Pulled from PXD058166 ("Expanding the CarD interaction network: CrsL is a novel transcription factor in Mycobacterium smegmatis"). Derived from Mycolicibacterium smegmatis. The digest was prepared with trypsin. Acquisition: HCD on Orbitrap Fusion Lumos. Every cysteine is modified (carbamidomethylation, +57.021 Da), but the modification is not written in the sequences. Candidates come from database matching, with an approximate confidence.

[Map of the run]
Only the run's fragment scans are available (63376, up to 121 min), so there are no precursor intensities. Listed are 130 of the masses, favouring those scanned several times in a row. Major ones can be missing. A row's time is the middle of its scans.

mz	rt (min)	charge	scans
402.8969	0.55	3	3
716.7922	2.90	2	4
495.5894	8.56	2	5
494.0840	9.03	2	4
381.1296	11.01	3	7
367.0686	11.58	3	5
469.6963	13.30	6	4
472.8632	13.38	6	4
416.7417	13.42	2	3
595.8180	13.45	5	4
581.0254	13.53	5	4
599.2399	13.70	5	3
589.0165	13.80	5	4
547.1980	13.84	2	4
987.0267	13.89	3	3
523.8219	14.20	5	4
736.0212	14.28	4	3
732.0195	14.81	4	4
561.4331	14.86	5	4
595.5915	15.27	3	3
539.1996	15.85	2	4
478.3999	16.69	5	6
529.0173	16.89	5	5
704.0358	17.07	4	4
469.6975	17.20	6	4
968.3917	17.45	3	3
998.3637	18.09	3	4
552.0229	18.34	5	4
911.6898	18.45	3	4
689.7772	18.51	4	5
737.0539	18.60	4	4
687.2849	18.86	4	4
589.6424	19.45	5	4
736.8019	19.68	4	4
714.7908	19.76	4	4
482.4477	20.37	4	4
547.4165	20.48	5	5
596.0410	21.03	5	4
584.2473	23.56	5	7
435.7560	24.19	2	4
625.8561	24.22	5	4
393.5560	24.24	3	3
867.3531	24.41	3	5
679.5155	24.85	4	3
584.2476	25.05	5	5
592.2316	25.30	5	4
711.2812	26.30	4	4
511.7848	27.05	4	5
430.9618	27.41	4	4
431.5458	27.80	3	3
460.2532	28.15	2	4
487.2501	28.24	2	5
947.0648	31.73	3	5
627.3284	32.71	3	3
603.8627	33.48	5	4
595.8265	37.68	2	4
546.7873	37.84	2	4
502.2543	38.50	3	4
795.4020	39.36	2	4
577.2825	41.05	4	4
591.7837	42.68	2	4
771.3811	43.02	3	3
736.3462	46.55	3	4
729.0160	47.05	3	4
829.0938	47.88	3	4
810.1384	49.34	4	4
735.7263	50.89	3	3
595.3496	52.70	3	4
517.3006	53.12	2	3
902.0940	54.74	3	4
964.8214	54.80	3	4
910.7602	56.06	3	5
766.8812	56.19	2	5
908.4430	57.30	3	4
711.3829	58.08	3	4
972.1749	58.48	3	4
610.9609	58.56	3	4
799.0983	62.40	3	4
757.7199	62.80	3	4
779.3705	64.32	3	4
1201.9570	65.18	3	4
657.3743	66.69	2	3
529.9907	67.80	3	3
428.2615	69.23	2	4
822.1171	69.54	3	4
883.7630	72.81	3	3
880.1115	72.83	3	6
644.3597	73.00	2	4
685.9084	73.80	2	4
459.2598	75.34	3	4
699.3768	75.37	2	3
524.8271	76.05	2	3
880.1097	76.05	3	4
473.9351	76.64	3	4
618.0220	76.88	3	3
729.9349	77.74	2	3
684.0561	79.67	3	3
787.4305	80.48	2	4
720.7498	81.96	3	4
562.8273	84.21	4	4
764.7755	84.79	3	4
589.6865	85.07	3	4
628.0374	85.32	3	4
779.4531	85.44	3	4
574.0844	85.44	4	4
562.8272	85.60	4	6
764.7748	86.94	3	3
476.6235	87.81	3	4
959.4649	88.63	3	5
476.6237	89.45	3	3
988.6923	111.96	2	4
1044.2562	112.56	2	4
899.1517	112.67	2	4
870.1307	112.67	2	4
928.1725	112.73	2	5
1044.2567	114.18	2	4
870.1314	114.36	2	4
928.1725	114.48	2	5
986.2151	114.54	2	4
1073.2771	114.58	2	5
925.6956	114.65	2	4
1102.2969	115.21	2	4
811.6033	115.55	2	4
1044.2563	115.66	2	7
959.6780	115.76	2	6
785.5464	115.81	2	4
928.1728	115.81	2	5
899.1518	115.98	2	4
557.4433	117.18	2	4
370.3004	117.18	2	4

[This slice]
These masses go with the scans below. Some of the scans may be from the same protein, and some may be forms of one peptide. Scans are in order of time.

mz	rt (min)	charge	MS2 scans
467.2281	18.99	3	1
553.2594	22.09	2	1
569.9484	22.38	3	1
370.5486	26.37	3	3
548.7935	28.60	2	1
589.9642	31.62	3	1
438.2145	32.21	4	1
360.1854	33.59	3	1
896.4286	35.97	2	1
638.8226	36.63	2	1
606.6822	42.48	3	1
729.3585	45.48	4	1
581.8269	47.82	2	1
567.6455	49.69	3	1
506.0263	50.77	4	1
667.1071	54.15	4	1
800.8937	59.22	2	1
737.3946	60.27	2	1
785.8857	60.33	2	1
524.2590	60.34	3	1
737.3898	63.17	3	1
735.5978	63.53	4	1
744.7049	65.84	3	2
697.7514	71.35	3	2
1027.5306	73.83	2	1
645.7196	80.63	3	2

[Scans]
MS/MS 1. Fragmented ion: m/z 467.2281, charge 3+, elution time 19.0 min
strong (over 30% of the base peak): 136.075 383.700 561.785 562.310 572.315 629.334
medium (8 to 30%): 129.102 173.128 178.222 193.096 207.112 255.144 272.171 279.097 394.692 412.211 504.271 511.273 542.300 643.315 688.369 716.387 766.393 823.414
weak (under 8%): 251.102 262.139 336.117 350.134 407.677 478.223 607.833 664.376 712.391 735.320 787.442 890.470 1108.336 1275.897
Annotated peaks:
136.075,immonium Y
629.334,y6
561.785,y11^2+
383.700,y7^2+
572.315,y5
412.211,y8^2+
504.271,y10^2+
823.414,y8
272.171,y2
643.315,y12^2+
766.393,y7
255.144,y2-17
279.097,internal YD
251.102,internal YD-28
336.117,internal GYD
350.134,internal YDA
Putative peptide: GGYDALGHGNSVPR
Posterior probability: 99%
Source protein: KsdD-like steroid dehydrogenase MSMEG_5835 (MSMEG_5835, A0R4H4)

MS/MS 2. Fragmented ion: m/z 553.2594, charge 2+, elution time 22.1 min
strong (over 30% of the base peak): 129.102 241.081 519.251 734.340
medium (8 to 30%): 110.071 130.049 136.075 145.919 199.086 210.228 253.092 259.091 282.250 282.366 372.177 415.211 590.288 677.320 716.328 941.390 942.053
Annotated peaks:
734.340,y8
241.081,b2-18
519.251,y5
590.288,y6
677.320,y7
130.049,b1
716.328,y8-18
415.211,y9-18^2+
259.091,b2
372.177,b3
Putative peptide: (+42.01)-SEIGSAGASER
Posterior probability: 99%
Source protein: HAD-superfamily subfamily IB hydrolase, TIGR01490 (MSMEI_0925, I7F768)

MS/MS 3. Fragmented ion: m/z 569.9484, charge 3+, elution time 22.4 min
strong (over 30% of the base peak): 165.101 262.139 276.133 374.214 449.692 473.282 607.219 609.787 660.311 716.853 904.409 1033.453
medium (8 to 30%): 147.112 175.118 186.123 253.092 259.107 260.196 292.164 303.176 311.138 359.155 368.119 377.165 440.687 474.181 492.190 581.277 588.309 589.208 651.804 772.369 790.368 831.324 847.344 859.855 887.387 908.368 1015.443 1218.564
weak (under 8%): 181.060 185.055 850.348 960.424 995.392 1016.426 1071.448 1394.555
Annotated peaks:
716.853,y14^2+
276.133,b2
660.311,y13^2+
609.787,y12^2+
374.214,y4
1033.453,y10
904.409,y9
473.282,y5
259.107,b2-17
790.368,y8
588.309,y6
303.176,y3
651.804,y13-17^2+
186.123,internal GK
581.277,y11^2+
887.387,y9-17
1015.443,y10-18
1218.564,y12
175.118,y1
1016.426,y10-17
Putative peptide: FQLTGKENSDDVAAGR
Posterior probability: 99%
Source protein: HAD-superfamily subfamily IB hydrolase, TIGR01490 (MSMEI_0925, I7F768)

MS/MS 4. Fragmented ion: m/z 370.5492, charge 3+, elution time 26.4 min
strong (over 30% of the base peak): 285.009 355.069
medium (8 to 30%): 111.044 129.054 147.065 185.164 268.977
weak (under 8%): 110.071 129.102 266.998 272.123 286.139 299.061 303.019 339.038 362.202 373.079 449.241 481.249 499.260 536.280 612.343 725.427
Annotated peaks:
185.164,a2
499.260,y5
362.202,y4
612.343,y6
129.102,y1-18
110.071,immonium H
449.241,y9^2+
481.249,y5-18
725.427,y7
Putative peptide: LVGDILHGTGK
Posterior probability: 90%
Source protein: HAD-superfamily subfamily IB hydrolase, TIGR01490 (MSMEI_0925, I7F768)

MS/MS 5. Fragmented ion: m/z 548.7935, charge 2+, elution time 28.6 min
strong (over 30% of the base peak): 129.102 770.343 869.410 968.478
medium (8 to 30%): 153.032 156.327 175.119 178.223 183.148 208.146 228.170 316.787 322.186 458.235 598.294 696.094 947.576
Annotated peaks:
869.410,y7
770.343,y6
968.478,y8
322.186,y2
175.119,y1
598.294,y4
228.170,b2
Putative peptide: KVVGDFEFR
Posterior probability: 99%
Source protein: KsdD-like steroid dehydrogenase MSMEG_5835 (MSMEG_5835, A0R4H4)

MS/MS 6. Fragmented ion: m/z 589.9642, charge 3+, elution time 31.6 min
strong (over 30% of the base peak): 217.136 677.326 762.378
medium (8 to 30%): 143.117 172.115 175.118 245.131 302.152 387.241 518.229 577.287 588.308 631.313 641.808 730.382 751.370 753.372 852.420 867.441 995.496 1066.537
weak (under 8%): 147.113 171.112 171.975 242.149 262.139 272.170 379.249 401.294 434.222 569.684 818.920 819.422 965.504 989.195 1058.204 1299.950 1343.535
Annotated peaks:
217.136,a2
762.378,y15^2+
677.326,y13^2+
867.441,y7
631.313,y5
302.152,b3
245.131,b2
730.382,y6
995.496,y9
641.808,y12^2+
753.372,y15-18^2+
577.287,y11^2+
175.118,y1
518.229,y4
143.117,internal IG-28
1066.537,y10
242.149,internal GIA
819.422,y16^2+ 13C
818.920,y16^2+
434.222,y7^2+
171.112,internal IG
Putative peptide: MIGIAESAGAHVINNDR
Posterior probability: 99%
Source protein: KsdD-like steroid dehydrogenase MSMEG_5835 (MSMEG_5835, A0R4H4)

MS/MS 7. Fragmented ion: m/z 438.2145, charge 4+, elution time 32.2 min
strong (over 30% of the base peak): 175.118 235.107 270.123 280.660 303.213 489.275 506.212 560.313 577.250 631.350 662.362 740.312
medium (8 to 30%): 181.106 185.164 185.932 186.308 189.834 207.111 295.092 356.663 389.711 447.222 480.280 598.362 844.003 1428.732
Annotated peaks:
560.313,y5
631.350,y6
577.250,b5-18
489.275,y4
235.107,internal AY
506.212,b4-18
303.213,y2
740.312,b6-18
175.118,y1
280.660,y5^2+
207.111,internal AY-28
389.711,y7^2+
447.222,y8^2+
Putative peptide: EWAHAYVDFAAGEKR
Posterior probability: 99%
Source protein: KsdD-like steroid dehydrogenase MSMEG_5835 (MSMEG_5835, A0R4H4)

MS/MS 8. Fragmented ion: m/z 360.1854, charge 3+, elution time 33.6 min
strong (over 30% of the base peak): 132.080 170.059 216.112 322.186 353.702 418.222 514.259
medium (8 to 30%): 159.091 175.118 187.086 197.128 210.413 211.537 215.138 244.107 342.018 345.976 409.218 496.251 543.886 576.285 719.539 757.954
Annotated peaks:
322.186,y2
216.112,a2
514.259,internal EIRD
353.702,y5^2+
418.222,y6^2+
409.218,y6-18^2+
175.118,y1
576.285,y4-17
159.091,immonium W
244.107,b2
Putative peptide: GWEIRDFR
Posterior probability: 98%
Source protein: HAD-superfamily subfamily IB hydrolase, TIGR01490 (MSMEI_0925, I7F768)

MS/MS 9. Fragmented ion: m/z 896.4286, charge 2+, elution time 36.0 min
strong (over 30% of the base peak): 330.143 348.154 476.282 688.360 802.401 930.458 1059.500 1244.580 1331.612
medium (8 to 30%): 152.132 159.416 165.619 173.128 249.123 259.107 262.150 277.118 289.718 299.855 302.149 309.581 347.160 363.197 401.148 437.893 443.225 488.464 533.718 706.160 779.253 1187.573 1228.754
Annotated peaks:
688.360,y6
1331.612,y12
1244.580,y11
348.154,b3
1059.500,y9
802.401,y7
476.282,y4
930.458,y8
330.143,b3-18
363.197,y3
249.123,a2
262.150,y2
277.118,b2
259.107,b2-18
443.225,b4-18
Putative peptide: EFALSGQEQNPDLTSR
Posterior probability: 99%
Source protein: KsdD-like steroid dehydrogenase MSMEG_5835 (MSMEG_5835, A0R4H4)

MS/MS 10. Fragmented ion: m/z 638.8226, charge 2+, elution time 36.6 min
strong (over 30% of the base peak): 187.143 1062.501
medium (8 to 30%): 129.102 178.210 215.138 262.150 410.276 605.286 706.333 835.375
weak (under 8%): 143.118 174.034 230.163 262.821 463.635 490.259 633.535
Annotated peaks:
187.143,a2
1062.501,y10
706.333,y6
215.138,b2
835.375,y7
262.150,y2
605.286,y5
490.259,y4
Putative peptide: TLGGLETDLDSR
Posterior probability: 99%
Source protein: KsdD-like steroid dehydrogenase MSMEG_5835 (MSMEG_5835, A0R4H4)

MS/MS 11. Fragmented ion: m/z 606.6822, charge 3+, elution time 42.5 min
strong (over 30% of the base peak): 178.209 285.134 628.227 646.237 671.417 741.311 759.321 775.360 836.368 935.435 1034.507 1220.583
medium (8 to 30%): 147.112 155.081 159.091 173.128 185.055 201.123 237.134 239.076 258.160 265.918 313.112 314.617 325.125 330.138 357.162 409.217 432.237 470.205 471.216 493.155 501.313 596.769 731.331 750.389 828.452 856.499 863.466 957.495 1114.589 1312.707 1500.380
Annotated peaks:
671.417,y7
750.389,b6
856.499,y9
863.466,b7
432.237,b7^2+
501.313,y5
Putative peptide: HRVDELIVNAGLVAGVR
Posterior probability: 90%
Source protein: KsdD-like steroid dehydrogenase MSMEG_5835 (MSMEG_5835, A0R4H4)

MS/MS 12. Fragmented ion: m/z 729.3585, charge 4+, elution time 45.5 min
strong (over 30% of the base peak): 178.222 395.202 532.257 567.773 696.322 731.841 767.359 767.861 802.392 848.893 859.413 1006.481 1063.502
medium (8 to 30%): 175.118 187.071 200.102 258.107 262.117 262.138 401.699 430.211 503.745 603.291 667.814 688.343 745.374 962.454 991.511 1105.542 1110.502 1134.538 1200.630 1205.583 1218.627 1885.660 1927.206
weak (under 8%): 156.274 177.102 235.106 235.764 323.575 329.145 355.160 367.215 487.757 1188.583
Annotated peaks:
859.413,y9
696.322,y15^2+
1063.502,y11
532.257,y4
731.841,y16^2+
567.773,y12^2+
848.893,y18^2+
767.861,y17^2+ 13C
1006.481,y10
395.202,y3
767.359,y17^2+
802.392,y8
603.291,y13^2+
258.107,internal AGE
1134.538,y12
430.211,y9^2+
1218.627,b12
1105.542,b11
667.814,y14^2+
745.374,y7
503.745,y10^2+
962.454,y21^2+
401.699,y8^2+
688.343,y6
991.511,b9
1205.583,y13
187.071,internal GE
1200.630,b12-18
200.102,internal AAG
175.118,y1
262.117,internal FGG
235.106,internal YA
329.145,internal AAGE
Putative peptide: VLKEDGTTFGGLYAAGEAAGFGGGGVHGYR
Posterior probability: 99%
Source protein: KsdD-like steroid dehydrogenase MSMEG_5835 (MSMEG_5835, A0R4H4)

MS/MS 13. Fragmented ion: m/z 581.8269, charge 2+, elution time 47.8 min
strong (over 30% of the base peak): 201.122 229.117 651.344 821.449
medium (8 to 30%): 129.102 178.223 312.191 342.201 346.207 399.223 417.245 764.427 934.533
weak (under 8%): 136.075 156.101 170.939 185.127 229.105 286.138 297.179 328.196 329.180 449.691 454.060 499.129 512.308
Annotated peaks:
201.122,a2
229.117,b2
651.344,y6
821.449,y8
934.533,y9
399.223,b4
764.427,y7
417.245,y4
342.201,b3
129.102,y1-18
346.207,y3
329.180,y3-17
512.308,b5
328.196,y3-18
136.075,immonium Y
185.127,internal IA
Putative peptide: DILGIAYAQAK
Posterior probability: 99%
Source protein: HAD-superfamily subfamily IB hydrolase, TIGR01490 (MSMEI_0925, I7F768)

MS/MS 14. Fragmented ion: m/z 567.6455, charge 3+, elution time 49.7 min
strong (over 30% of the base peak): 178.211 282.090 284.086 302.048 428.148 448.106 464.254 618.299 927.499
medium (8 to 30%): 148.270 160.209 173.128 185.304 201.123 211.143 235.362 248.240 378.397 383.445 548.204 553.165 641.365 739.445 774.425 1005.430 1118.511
Annotated peaks:
618.299,y5
927.499,y8
464.254,y8^2+
774.425,b7
Putative peptide: ARGLQTFPLVGWAER
Posterior probability: 60%
Source protein: KsdD-like steroid dehydrogenase MSMEG_5835 (MSMEG_5835, A0R4H4), if the peptide is right

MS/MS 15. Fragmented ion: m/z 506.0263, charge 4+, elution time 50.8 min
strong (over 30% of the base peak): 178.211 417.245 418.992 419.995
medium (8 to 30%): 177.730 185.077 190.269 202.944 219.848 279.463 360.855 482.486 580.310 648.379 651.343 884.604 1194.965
Annotated peaks:
417.245,y4
580.310,y5
651.343,y6
Putative peptide: KYFTYRDILGIAYAQAK
Posterior probability: 60%
Source protein: HAD-superfamily subfamily IB hydrolase, TIGR01490 (MSMEI_0925, I7F768), if the peptide is right

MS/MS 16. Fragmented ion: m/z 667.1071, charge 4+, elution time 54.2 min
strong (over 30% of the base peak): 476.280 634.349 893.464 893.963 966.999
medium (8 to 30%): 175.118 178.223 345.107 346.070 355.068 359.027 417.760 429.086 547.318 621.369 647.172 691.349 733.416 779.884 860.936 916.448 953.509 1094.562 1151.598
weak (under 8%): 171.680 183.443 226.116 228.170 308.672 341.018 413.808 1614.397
Annotated peaks:
634.349,y6
893.963,b18^2+ 13C
476.280,y4
966.999,b19^2+
893.464,b18^2+
547.318,y5
860.936,y16^2+
621.369,b7
916.448,y17-17^2+
175.118,y1
733.416,y7
1151.598,y11
308.672,y6-18^2+
226.116,internal PGA
228.170,b2
Putative peptide: VKPGAPAPVQAFVDHGVDFVSATSLR
Posterior probability: 90%
Source protein: KsdD-like steroid dehydrogenase MSMEG_5835 (MSMEG_5835, A0R4H4)

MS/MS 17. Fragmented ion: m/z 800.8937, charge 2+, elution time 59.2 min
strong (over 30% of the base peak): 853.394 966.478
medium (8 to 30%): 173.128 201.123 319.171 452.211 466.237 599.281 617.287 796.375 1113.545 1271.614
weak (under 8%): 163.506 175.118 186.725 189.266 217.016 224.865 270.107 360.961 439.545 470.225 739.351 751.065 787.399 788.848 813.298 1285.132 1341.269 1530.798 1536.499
Annotated peaks:
853.394,y8
966.478,y9
173.128,a2
1113.545,y10
201.123,b2
796.375,y7
466.237,y4
1271.614,y12
319.171,y3
617.287,b6-18
599.281,y11-17^2+
175.118,y1
739.351,y6
470.225,b5-18
787.399,b8-18
Putative peptide: SLEGTFLGGCIFSGR
Posterior probability: 99%
Source protein: KsdD-like steroid dehydrogenase MSMEG_5835 (MSMEG_5835, A0R4H4)

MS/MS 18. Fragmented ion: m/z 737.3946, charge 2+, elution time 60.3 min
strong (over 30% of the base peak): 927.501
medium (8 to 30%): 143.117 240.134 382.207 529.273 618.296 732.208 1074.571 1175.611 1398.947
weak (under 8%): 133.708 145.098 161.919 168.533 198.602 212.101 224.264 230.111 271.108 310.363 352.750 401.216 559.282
Annotated peaks:
927.501,y8
618.296,y5
1175.611,y10
1074.571,y9
529.273,b5-18
382.207,b4-18
143.117,a2
230.111,internal QT
212.101,internal QT-18
Putative peptide: GLQTFPLVGWAER
Posterior probability: 90%
Source protein: KsdD-like steroid dehydrogenase MSMEG_5835 (MSMEG_5835, A0R4H4)

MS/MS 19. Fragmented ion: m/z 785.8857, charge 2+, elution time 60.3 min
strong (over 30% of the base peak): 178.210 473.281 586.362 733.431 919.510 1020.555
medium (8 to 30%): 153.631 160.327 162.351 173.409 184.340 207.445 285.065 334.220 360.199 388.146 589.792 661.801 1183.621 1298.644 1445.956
Annotated peaks:
919.510,y7
733.431,y6
1020.555,y8
473.281,y4
586.362,y5
388.146,b4
1183.621,y9
360.199,y3
1298.644,y10
Putative peptide: SGQDYTWFILNAR
Posterior probability: 99%
Source protein: KsdD-like steroid dehydrogenase MSMEG_5835 (MSMEG_5835, A0R4H4)

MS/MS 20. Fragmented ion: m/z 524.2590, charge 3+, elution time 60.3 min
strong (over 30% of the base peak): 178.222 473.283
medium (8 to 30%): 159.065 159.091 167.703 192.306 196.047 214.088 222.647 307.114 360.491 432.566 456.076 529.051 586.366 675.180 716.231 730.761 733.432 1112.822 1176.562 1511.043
The same neutral mass as scan 19, in a different charge state and at about the same time. Recurring here: scan 19's y4, y5 and y6.
Annotated peaks:
473.283,y4
586.366,y5
733.432,y6
159.091,immonium W
Putative peptide: SGQDYTWFILNAR
Posterior probability: 90%
Source protein: KsdD-like steroid dehydrogenase MSMEG_5835 (MSMEG_5835, A0R4H4)

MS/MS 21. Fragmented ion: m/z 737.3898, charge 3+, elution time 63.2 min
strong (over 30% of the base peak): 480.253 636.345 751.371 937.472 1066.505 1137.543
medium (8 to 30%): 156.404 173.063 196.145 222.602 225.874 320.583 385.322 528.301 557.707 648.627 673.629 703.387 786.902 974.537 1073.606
Annotated peaks:
751.371,y7
636.345,y6
937.472,y9
480.253,y4
1137.543,y11
1066.505,y10
1073.606,b11
703.387,b7
528.301,b11-18^2+
974.537,b10
Putative peptide: RLGFTGALGTVAESVDGVFTGR
Posterior probability: 90%
Source protein: HAD-superfamily subfamily IB hydrolase, TIGR01490 (MSMEI_0925, I7F768)

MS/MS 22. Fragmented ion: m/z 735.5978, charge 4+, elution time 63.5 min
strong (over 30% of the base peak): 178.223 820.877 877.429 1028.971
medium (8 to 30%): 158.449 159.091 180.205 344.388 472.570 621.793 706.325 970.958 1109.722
Annotated peaks:
820.877,y14^2+
877.429,y15^2+
706.325,y11^2+
159.091,immonium W
Putative peptide: DSQELALQDWLGTAGFDRPEDHWPR
Posterior probability: 60%
Source protein: KsdD-like steroid dehydrogenase MSMEG_5835 (MSMEG_5835, A0R4H4), if the peptide is right

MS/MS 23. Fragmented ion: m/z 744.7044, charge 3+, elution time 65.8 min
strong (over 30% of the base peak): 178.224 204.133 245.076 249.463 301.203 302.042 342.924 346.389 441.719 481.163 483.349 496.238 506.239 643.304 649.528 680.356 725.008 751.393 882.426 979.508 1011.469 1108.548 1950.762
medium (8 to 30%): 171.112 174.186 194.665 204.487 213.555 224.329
Annotated peaks:
680.356,y6
1011.469,b9
506.239,b9^2+
496.238,y4
751.393,y7
882.426,b8
441.719,b8^2+
643.304,b5
1108.548,y10
204.133,y2
245.076,internal ED
Putative peptide: ELREDPAAELDELAALYEGK
Posterior probability: 90%
Source protein: Membrane protein (MSMEI_1901, I7FHX7)

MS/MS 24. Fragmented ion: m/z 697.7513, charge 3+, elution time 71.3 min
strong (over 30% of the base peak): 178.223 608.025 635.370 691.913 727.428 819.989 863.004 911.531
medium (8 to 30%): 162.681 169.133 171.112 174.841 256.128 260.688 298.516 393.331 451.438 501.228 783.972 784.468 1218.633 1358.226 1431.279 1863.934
Annotated peaks:
911.531,y20^2+
727.428,y16^2+
635.370,y14^2+
691.913,y15^2+
608.025,y20^3+
863.004,y19^2+
784.468,y17^2+ 13C
256.128,internal PSA
783.972,y17^2+
171.112,b2
Putative peptide: IGVPSALALGALGGALAAVASRR
Posterior probability: 90%
Source protein: HAD-superfamily subfamily IB hydrolase, TIGR01490 (MSMEI_0925, I7F768)

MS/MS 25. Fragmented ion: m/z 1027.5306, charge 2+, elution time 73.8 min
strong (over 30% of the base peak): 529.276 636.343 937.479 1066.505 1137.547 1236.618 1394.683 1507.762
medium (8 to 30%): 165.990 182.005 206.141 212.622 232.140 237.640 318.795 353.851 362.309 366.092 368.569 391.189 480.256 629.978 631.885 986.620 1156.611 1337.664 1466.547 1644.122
Against scan 21, the neutral mass is about 156.10 Da lighter. Recurring here: that scan's y4, y6, y9, y10 and y11.
Annotated peaks:
1394.683,y14
636.343,y6
1137.547,y11
1507.762,y15
529.276,b6-18
1236.618,y12
937.479,y9
1066.505,y10
480.256,y4
1337.664,y13
232.140,y2
Putative peptide: LGFTGALGTVAESVDGVFTGR
Posterior probability: 99%
Source protein: HAD-superfamily subfamily IB hydrolase, TIGR01490 (MSMEI_0925, I7F768)

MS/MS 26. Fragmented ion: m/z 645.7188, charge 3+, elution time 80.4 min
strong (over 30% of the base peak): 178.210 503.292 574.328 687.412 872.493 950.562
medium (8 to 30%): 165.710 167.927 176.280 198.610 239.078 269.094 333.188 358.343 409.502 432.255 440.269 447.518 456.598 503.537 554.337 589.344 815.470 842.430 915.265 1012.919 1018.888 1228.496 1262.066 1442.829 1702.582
Annotated peaks:
574.328,y6
503.292,y5
872.493,y10
950.562,b11
687.412,y7
432.255,y4
333.188,y3
815.470,y9
Putative peptide: IGVPSALALGALGGALAAVASR
Posterior probability: 90%
Source protein: HAD-superfamily subfamily IB hydrolase, TIGR01490 (MSMEI_0925, I7F768)

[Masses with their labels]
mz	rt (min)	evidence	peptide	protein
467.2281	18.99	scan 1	GGYDALGHGNSVPR	MSMEG_5835
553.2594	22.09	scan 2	(+42.01)-SEIGSAGASER	HAD-superfamily subfamily IB hydrolase, TIGR01490 (I7F768)
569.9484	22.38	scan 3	FQLTGKENSDDVAAGR	HAD-superfamily subfamily IB hydrolase, TIGR01490 (I7F768)
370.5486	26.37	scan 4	LVGDILHGTGK	HAD-superfamily subfamily IB hydrolase, TIGR01490 (I7F768)
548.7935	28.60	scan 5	KVVGDFEFR	MSMEG_5835
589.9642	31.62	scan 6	MIGIAESAGAHVINNDR	MSMEG_5835
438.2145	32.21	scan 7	EWAHAYVDFAAGEKR	MSMEG_5835
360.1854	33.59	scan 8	GWEIRDFR	HAD-superfamily subfamily IB hydrolase, TIGR01490 (I7F768)
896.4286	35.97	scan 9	EFALSGQEQNPDLTSR	MSMEG_5835
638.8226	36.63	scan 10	TLGGLETDLDSR	MSMEG_5835
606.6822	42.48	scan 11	HRVDELIVNAGLVAGVR	MSMEG_5835
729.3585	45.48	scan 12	VLKEDGTTFGGLYAAGEAAGFGGGGVHGYR	MSMEG_5835
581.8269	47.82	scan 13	DILGIAYAQAK	HAD-superfamily subfamily IB hydrolase, TIGR01490 (I7F768)
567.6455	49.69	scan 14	ARGLQTFPLVGWAER (uncertain)	MSMEG_5835, if the peptide is right
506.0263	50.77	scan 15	KYFTYRDILGIAYAQAK (uncertain)	HAD-superfamily subfamily IB hydrolase, TIGR01490 (I7F768), if the peptide is right
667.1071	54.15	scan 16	VKPGAPAPVQAFVDHGVDFVSATSLR	MSMEG_5835
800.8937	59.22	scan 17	SLEGTFLGGCIFSGR	MSMEG_5835
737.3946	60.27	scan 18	GLQTFPLVGWAER	MSMEG_5835
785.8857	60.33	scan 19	SGQDYTWFILNAR	MSMEG_5835
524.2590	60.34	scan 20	SGQDYTWFILNAR	MSMEG_5835
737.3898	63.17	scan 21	RLGFTGALGTVAESVDGVFTGR	HAD-superfamily subfamily IB hydrolase, TIGR01490 (I7F768)
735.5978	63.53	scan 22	DSQELALQDWLGTAGFDRPEDHWPR (uncertain)	MSMEG_5835, if the peptide is right
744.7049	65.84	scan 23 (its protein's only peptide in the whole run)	ELREDPAAELDELAALYEGK	Membrane protein (I7FHX7) (rests on one peptide)
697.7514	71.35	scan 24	IGVPSALALGALGGALAAVASRR	HAD-superfamily subfamily IB hydrolase, TIGR01490 (I7F768)
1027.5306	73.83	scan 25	LGFTGALGTVAESVDGVFTGR	HAD-superfamily subfamily IB hydrolase, TIGR01490 (I7F768)
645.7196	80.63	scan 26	IGVPSALALGALGGALAAVASR	HAD-superfamily subfamily IB hydrolase, TIGR01490 (I7F768)

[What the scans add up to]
- Scans 1, 5, 6, 7, 9, 10, 11, 12, 16, 17, 18, 19 and 20: 12 peptides of KsdD-like steroid dehydrogenase MSMEG_5835 (MSMEG_5835, A0R4H4). These scans cover residues 91-105, 112-138, 169-185, 203-211, 256-272, 330-342, 347-362, 371-396 and 480-536 of its 547 residues. Scans 14 and 22 may belong here too.
- Scans 2, 3, 4, 8, 13, 21, 24, 25 and 26: 9 peptides of HAD-superfamily subfamily IB hydrolase, TIGR01490 (MSMEI_0925, I7F768). These scans cover residues 2-12, 90-116, 182-214, 268-275 and 283-305 of its 309 residues. Scan 15 may belong here too.